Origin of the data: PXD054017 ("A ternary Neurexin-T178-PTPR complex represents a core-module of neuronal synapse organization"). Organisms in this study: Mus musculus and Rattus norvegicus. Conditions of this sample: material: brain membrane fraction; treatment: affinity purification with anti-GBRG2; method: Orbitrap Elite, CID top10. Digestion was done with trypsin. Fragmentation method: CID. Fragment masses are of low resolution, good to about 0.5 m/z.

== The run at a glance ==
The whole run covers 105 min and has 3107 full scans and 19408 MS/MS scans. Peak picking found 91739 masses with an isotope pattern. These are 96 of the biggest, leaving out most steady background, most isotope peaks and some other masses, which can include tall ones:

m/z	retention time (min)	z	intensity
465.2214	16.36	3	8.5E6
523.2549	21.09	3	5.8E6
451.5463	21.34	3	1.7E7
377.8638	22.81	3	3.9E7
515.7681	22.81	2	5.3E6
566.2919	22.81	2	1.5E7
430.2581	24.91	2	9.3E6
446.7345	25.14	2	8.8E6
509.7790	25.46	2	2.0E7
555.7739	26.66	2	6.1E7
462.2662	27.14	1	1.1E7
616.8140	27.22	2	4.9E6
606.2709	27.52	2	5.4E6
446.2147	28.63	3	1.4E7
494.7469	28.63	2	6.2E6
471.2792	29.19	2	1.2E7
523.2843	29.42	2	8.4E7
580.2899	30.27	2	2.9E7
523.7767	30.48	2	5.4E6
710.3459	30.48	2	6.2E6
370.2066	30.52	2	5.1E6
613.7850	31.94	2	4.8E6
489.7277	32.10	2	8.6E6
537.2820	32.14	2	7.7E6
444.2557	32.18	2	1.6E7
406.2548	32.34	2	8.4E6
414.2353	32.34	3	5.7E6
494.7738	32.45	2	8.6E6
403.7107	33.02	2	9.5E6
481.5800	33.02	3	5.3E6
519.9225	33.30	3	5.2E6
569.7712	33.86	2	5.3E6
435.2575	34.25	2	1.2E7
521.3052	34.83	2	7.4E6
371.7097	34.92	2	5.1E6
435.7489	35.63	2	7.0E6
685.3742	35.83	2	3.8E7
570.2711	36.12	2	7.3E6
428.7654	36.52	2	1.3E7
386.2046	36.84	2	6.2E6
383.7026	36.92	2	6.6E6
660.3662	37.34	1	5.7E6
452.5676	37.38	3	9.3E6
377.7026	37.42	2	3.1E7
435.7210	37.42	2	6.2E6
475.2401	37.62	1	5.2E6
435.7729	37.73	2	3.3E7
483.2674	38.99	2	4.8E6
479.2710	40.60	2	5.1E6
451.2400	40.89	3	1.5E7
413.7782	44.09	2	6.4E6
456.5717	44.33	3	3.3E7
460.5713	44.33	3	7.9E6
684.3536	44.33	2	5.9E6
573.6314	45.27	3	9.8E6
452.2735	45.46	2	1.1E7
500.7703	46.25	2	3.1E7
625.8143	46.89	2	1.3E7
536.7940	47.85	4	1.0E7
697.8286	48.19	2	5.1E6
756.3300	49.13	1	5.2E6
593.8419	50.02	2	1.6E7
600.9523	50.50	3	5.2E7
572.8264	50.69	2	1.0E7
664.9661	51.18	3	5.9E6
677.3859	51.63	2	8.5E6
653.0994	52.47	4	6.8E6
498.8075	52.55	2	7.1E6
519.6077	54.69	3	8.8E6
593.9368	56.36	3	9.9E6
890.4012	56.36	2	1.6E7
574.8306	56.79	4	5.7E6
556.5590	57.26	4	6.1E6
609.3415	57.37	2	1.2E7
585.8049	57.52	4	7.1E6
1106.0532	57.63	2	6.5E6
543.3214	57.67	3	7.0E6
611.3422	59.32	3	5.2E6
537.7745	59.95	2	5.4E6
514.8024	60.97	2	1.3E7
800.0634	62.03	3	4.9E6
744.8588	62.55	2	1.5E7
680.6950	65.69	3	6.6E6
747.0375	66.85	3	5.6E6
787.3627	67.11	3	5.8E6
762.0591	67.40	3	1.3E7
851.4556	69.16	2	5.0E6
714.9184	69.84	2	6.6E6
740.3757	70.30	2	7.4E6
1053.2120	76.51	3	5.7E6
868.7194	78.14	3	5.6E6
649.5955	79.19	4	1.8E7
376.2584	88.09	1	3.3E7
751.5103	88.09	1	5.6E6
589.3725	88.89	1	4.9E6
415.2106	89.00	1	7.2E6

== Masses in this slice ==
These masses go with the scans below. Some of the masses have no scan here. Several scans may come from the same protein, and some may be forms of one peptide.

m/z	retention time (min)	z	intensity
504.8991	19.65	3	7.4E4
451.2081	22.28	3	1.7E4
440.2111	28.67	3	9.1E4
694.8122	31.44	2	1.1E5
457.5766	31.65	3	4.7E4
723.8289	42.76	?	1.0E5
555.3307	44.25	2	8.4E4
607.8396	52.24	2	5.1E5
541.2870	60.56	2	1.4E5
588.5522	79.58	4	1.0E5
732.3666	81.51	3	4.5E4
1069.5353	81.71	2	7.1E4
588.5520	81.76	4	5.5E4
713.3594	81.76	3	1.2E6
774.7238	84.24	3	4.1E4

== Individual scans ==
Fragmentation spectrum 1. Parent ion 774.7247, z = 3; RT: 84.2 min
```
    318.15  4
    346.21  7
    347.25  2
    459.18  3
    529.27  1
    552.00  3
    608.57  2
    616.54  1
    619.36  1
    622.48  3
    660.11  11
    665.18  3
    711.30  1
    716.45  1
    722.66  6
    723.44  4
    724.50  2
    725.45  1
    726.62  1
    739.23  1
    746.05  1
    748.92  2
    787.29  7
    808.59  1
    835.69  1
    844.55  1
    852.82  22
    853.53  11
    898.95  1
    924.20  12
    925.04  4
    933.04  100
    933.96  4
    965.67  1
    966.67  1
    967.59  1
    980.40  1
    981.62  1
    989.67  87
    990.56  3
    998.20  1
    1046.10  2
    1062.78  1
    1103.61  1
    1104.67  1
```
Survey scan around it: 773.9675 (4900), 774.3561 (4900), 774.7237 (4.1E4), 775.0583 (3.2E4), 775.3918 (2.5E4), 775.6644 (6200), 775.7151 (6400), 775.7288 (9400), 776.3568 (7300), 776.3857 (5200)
Peak labels:
852.82,y14++
660.11,y16+++
346.21,b3
787.29,y13++
722.66,y12++
318.15,a3
665.18,y11++
552.00,y9++
608.57,y10++
Rank 1: (fo)-FGIIC(cam)MEDLIHEIYTVGKR (0.85)
From: Large ribosomal subunit protein uL30 (Rpl7, P14148)

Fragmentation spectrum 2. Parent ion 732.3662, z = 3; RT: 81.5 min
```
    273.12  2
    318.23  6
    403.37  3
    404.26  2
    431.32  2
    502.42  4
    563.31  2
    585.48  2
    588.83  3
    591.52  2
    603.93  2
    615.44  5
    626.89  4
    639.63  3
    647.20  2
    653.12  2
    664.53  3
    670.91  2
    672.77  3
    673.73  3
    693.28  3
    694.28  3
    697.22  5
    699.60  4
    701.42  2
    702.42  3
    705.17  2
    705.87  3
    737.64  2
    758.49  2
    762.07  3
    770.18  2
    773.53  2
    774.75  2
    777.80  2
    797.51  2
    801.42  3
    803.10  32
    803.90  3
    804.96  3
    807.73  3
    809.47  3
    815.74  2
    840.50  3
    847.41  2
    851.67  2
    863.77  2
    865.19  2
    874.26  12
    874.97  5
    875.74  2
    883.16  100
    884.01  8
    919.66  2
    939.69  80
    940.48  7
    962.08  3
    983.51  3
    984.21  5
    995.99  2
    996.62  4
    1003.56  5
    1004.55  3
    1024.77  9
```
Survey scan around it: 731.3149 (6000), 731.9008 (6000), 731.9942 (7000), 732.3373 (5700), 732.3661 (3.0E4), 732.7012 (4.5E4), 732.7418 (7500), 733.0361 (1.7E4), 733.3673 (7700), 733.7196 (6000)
Peak labels:
883.16,y14++
939.69,y15++
803.10,y13++
874.26,y14-H2O++
1024.77,y17++
318.23,b3
1003.56,y8
615.44,y10++
809.47,y7
1004.55,y8 iso1
995.99,y16++
431.32,b4
737.64,y12++
Rank 1: FGIIC(cam)MEDLIH(cam)EIYTVGK (0.85)
From: Large ribosomal subunit protein uL30 (Rpl7, P14148)

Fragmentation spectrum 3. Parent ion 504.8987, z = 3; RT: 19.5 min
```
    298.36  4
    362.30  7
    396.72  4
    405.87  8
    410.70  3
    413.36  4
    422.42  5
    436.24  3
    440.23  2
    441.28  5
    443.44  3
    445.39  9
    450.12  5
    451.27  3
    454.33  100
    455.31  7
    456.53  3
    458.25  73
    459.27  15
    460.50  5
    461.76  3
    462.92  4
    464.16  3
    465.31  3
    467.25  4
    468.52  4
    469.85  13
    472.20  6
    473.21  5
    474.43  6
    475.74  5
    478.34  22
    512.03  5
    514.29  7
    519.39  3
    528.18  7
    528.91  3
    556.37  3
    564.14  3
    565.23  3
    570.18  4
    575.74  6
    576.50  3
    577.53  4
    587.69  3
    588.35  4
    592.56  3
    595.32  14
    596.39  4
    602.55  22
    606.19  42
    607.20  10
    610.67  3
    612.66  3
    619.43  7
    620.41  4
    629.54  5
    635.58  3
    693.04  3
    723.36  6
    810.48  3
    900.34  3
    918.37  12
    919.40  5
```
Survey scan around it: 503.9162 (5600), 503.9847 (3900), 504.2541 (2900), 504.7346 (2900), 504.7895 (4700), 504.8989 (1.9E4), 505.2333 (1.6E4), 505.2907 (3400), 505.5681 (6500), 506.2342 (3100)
Peak labels:
454.33,y9++
458.25,y4
606.19,b5
459.27,y4 iso1
595.32,y5
918.37,b9
607.20,b5 iso1
445.39,y9-H2O++
723.36,y7
575.74,y11++
919.40,b9 iso1
596.39,y5 iso1
810.48,y8
440.23,y4-H2O
Rank 1: (fo)-SC(cam)SKDPSGAHPSVR (0.80) or S(fo)C(cam)SKDPSGAHPSVR (0.10)
The site of the modification is ambiguous.
From: KH domain-containing, RNA-binding, signal transduction-associated protein 1 (Khdrbs1, Q60749)

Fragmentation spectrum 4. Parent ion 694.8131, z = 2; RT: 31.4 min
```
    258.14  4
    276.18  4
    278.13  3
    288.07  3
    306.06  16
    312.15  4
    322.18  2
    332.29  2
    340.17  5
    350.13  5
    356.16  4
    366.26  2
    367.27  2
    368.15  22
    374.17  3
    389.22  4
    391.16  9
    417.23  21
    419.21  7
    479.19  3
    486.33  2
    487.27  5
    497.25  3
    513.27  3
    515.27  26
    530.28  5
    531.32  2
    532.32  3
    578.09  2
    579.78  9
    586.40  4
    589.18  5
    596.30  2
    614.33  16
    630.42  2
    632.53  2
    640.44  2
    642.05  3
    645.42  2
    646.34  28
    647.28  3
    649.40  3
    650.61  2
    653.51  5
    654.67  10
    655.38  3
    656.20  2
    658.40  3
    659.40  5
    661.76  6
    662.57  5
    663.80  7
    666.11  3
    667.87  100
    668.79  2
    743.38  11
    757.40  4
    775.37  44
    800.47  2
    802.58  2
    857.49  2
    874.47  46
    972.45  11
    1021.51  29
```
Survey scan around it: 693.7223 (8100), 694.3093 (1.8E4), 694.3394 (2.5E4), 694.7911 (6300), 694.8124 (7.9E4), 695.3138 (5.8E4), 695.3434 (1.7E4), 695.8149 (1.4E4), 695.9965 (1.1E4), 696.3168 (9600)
Peak labels:
874.47,y9
775.37,y8
1021.51,y10
646.34,y7
515.27,b4
368.15,b3
417.23,y4
614.33,b5
743.38,b6
972.45,b9
579.78,y11++
350.13,b3-H2O
340.17,a3
487.27,a4
757.40,y8-H2O
586.40,a5
497.25,b4-H2O
647.28,y7 iso1
532.32,y5
596.30,b5-H2O
800.47,b7
Rank 1: (fo)-TTHFVEGGDAGNR (0.65) or T(fo)THFVEGGDAGNR (0.15)
The site of the modification is ambiguous.
From: Large ribosomal subunit protein uL30 (Rpl7, P14148)

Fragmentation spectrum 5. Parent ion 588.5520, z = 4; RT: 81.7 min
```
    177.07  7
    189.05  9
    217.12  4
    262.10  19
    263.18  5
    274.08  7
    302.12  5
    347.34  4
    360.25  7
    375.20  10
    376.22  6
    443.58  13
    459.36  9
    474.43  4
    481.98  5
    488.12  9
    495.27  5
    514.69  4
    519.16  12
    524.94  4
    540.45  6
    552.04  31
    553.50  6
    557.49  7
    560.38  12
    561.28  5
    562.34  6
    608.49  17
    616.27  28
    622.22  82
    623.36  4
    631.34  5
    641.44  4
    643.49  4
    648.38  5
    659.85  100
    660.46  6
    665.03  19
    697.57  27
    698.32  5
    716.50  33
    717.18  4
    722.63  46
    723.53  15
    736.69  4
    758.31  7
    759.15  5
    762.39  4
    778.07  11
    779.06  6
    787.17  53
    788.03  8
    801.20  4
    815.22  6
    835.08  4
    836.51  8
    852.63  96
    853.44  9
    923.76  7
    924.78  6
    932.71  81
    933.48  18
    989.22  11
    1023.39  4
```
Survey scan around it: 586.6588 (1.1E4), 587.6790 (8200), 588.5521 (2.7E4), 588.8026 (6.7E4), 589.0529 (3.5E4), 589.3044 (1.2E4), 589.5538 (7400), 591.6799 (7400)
Relative to scan 1, this peptide measures about 29.03 Da heavier. The peaks in common include that scan's y9++, y10++, y11++, y12++, y13++, y14++ and y16+++. Shifted by that mass: that scan's b3 to 375.20.
Peak labels:
659.85,y16+++
852.63,y14++
622.22,y15+++
932.71,y15++
787.17,y13++
722.63,y12++
716.50,y18+++
552.04,y9++
616.27,b10-H2O++ or y15-H2O+++
697.57,y17+++
262.10,b2
665.03,y11++
608.49,y10++
443.58,y11+++
560.38,y5
989.22,y16++
778.07,y13-H2O++
375.20,b3
459.36,y4
836.51,y7
360.25,y3
758.31,b12++
177.07,a1
648.38,b5
561.28,y5 iso1
1023.39,b8
Rank 1: (cam)-FGIIC(cam)MEDLIHEIYTVGKR (0.75)
From: Large ribosomal subunit protein uL30 (Rpl7, P14148), if the peptide is right

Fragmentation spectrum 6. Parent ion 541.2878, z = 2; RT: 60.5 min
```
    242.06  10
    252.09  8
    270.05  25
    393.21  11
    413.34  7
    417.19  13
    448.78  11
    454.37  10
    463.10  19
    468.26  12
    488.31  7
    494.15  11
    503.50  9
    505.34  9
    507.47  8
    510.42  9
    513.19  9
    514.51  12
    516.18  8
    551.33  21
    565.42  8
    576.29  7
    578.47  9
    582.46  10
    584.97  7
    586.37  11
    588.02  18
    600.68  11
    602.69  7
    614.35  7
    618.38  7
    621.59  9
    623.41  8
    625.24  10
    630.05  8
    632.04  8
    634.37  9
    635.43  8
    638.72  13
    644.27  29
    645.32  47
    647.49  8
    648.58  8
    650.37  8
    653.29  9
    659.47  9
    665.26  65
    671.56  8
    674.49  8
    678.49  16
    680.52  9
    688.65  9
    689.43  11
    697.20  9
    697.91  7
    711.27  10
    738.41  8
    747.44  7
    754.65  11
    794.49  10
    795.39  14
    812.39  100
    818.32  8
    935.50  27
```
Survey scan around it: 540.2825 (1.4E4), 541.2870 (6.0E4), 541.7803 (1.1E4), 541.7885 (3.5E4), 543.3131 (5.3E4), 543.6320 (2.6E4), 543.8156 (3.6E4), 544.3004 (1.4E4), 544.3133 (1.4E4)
Peak labels:
812.39,y7
665.26,y6
935.50,b8
270.05,b2
551.33,y5
795.39,y7-NH3
417.19,b3
393.21,y3
494.15,y4
689.43,b6
242.06,a2
513.19,b4-H2O
252.09,b2-H2O
818.32,b7-H2O
647.49,y6-H2O
Rank 1: (fo)-QIFNGTFVK (0.90)
From: Large ribosomal subunit protein uL30 (Rpl7, P14148)

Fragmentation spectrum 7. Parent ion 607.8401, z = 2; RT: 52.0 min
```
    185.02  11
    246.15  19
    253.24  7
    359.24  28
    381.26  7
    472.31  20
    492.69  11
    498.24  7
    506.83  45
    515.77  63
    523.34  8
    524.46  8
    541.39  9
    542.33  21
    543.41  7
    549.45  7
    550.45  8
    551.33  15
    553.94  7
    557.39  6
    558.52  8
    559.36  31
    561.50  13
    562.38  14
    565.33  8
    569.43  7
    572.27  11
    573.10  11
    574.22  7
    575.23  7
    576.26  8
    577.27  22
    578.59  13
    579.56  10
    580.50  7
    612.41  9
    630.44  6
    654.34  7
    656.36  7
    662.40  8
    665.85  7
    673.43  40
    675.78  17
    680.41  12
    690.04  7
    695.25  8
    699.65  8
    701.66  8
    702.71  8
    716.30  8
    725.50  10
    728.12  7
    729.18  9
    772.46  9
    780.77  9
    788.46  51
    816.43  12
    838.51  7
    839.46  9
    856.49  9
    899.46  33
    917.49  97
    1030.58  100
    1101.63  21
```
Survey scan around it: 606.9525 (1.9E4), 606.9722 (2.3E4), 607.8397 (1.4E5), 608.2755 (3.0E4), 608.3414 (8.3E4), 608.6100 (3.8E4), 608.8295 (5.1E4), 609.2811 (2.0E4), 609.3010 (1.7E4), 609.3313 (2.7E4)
Peak labels:
1030.58,y9
917.49,y8
515.77,y9++
788.46,y7
506.83,y9-H2O++
673.43,y6
559.36,y5
359.24,y3
1101.63,y10
542.33,b5
472.31,y4
246.15,y2
551.33,y10++
185.02,b2
541.39,y5-H2O
839.46,b8-NH3
856.49,b8
838.51,b8-H2O
543.41,b5 iso1
Rank 1: IALT(fo)DNSLIAR (0.90)
From: Large ribosomal subunit protein uL30 (Rpl7, P14148)

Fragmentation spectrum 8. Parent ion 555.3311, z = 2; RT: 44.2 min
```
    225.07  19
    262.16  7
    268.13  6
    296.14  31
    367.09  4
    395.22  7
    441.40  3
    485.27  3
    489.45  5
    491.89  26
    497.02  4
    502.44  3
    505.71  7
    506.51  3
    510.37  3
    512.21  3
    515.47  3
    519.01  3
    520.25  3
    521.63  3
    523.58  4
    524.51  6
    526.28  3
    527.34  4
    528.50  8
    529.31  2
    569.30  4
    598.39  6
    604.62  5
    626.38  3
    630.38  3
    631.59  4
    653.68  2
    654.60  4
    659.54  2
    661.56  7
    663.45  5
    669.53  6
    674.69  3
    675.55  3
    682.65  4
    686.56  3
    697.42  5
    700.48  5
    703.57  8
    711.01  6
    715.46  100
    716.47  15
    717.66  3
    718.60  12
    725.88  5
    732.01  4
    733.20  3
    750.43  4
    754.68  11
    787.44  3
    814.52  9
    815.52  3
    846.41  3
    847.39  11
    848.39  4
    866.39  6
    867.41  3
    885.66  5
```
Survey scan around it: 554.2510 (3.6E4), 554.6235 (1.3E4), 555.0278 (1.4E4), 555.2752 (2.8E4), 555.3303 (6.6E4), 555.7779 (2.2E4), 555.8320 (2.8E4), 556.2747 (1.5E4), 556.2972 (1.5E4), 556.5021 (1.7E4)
Peak labels:
715.46,y6
296.14,b3
491.89,y9++
225.07,b2
716.47,y6 iso1
814.52,y7
395.22,b4
268.13,a3
489.45,y4
697.42,y6-H2O
815.52,y7 iso1
Rank 1: (fo)-VPAVPETLKK (0.50)
From: Large ribosomal subunit protein uL30 (Rpl7, P14148), if the peptide is right

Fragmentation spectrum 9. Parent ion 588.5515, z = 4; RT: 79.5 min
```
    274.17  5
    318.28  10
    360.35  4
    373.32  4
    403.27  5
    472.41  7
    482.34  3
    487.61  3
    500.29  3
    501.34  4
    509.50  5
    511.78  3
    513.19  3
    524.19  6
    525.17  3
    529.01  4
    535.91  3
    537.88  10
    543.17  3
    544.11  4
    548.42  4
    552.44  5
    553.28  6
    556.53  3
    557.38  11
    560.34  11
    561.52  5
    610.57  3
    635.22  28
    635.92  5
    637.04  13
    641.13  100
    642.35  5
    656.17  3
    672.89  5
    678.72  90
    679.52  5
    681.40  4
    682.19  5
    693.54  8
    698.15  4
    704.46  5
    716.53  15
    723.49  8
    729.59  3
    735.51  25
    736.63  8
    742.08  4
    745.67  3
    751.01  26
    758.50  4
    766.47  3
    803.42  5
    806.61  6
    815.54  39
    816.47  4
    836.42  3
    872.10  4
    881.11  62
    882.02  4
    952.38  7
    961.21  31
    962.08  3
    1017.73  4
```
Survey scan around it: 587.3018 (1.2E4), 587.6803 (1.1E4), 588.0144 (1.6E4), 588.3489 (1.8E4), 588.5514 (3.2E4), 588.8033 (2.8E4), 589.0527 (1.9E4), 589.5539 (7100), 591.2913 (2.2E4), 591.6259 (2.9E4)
Peak labels:
641.13,y15+++
678.72,y16+++
881.11,y14++
815.54,y13++
961.21,y15++
635.22,y15-H2O+++
751.01,y12++
735.51,y18+++
716.53,y17+++
637.04,y10++
560.34,y5
318.28,b3
693.54,y11++
723.49,y6
561.52,y5 iso1
1017.73,y16++
360.35,y3
836.42,y7
Rank 1: FGIIC(cam)MEDLIHE(cam)IYTVGKR (0.40) or FGIIC(cam)MEDLIH(cam)EIYTVGKR (0.30)
The site of the modification is ambiguous.
From: Large ribosomal subunit protein uL30 (Rpl7, P14148), if the peptide is right

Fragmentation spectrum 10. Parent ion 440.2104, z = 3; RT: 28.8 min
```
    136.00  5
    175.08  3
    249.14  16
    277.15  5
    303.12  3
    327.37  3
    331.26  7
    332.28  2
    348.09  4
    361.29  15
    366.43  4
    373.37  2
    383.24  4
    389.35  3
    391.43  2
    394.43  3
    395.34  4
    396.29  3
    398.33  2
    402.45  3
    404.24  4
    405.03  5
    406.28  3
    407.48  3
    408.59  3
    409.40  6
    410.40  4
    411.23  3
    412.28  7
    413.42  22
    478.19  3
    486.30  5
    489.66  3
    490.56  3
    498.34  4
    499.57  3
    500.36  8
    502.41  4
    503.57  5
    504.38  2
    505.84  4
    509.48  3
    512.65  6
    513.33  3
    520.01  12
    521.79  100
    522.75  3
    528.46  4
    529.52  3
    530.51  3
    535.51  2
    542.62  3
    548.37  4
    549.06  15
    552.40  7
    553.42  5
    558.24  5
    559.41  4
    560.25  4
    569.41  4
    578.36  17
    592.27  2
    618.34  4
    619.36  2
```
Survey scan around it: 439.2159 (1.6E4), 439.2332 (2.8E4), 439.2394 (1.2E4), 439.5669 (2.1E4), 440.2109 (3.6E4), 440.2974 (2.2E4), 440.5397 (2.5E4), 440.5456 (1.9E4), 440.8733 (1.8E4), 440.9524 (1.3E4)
Peak labels:
521.79,y10-H2O++
249.14,y4++
175.08,y1
Rank 1: EEAYMAAGHALR (0.80)
From: RCG59981 (Elfn2, A6HSL8, Rattus norvegicus), if the peptide is right

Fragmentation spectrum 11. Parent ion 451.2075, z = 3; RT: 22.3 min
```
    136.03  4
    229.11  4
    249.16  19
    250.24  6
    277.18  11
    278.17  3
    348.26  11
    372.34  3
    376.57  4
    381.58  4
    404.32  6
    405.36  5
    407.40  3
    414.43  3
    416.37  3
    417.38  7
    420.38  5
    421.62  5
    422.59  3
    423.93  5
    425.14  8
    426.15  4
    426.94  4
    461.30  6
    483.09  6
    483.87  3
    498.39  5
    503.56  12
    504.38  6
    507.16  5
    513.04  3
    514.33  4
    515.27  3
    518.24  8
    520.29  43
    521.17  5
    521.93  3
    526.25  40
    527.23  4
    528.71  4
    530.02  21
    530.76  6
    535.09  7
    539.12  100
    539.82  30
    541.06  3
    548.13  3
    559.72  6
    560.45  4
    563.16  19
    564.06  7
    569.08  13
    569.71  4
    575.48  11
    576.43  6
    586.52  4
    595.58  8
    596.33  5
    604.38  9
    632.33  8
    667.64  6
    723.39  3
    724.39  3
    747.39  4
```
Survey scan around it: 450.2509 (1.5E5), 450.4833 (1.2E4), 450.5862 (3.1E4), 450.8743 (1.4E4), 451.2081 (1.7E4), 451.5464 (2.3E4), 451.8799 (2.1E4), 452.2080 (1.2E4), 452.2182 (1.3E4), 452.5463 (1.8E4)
Peak labels: no assignments
Rank 1: unidentified

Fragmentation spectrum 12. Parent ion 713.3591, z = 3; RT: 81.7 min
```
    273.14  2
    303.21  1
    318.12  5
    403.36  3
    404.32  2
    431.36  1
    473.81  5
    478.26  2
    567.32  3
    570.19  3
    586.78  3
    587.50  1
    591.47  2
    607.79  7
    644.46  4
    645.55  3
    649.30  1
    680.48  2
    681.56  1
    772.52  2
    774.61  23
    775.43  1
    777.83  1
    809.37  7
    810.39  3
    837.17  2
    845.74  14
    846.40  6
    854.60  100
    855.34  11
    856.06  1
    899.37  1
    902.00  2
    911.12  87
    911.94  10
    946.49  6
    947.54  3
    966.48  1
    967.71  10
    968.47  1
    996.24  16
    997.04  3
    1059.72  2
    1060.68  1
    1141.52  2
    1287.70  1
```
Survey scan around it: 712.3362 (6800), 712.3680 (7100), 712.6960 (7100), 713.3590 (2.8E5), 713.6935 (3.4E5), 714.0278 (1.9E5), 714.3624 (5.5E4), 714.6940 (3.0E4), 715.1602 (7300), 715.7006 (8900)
Compared with scan 2, this peptide measures about 57.02 Da lighter. The peaks in common include that scan's b3 and y7. Shifted by that mass, divided by the ion's charge: that scan's y8 to 946.49, y10++ to 586.78, y13++ to 774.61, y14++ to 854.60, y15++ to 911.12.
Peak labels:
854.60,y14++
911.12,y15++
774.61,y13++
996.24,y17++
845.74,y14-H2O++ or y14-NH3++
967.71,y16++
809.37,y7
607.79,y15+++
946.49,y8
318.12,b3
473.81,y8++
644.46,y11++
567.32,y5
947.54,y8 iso1
403.36,a4
586.78,y10++
570.19,y14+++
810.39,y7 iso1
902.00,y15-H2O++
680.48,y6
681.56,y6 iso1
1287.70,y11
Rank 1: FGIIC(cam)MEDLIHEIYTVGK (0.99)
From: Large ribosomal subunit protein uL30 (Rpl7, P14148)

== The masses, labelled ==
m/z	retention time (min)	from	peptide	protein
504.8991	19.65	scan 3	(fo)-SC(cam)SKDPSGAHPSVR (site uncertain)	Khdrbs1
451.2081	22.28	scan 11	unknown	-
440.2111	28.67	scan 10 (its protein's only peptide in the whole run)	EEAYMAAGHALR (uncertain)	Elfn2, if the peptide is right (rests on one peptide)
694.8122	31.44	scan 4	(fo)-TTHFVEGGDAGNR (site uncertain)	Rpl7
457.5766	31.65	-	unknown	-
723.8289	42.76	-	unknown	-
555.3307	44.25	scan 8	(fo)-VPAVPETLKK (uncertain)	Rpl7, if the peptide is right
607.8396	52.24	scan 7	IALT(fo)DNSLIAR	Rpl7
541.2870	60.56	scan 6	(fo)-QIFNGTFVK	Rpl7
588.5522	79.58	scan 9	FGIIC(cam)MEDLIHE(cam)IYTVGKR (only a guess)	Rpl7, if the peptide is right
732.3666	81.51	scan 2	FGIIC(cam)MEDLIH(cam)EIYTVGK	Rpl7
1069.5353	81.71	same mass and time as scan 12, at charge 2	FGIIC(cam)MEDLIHEIYTVGK	Rpl7
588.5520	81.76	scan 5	(cam)-FGIIC(cam)MEDLIHEIYTVGKR (uncertain)	Rpl7, if the peptide is right
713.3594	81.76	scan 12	FGIIC(cam)MEDLIHEIYTVGK	Rpl7
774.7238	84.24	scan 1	(fo)-FGIIC(cam)MEDLIHEIYTVGKR	Rpl7

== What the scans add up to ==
- Scans 1, 2, 4, 6, 7 and 12: 5 peptides of Large ribosomal subunit protein uL30 (Rpl7, P14148). These scans cover residues 138-146, 189-199, 204-222 and 246-258 of its 270 residues. Scans 5, 8 and 9 may belong here too.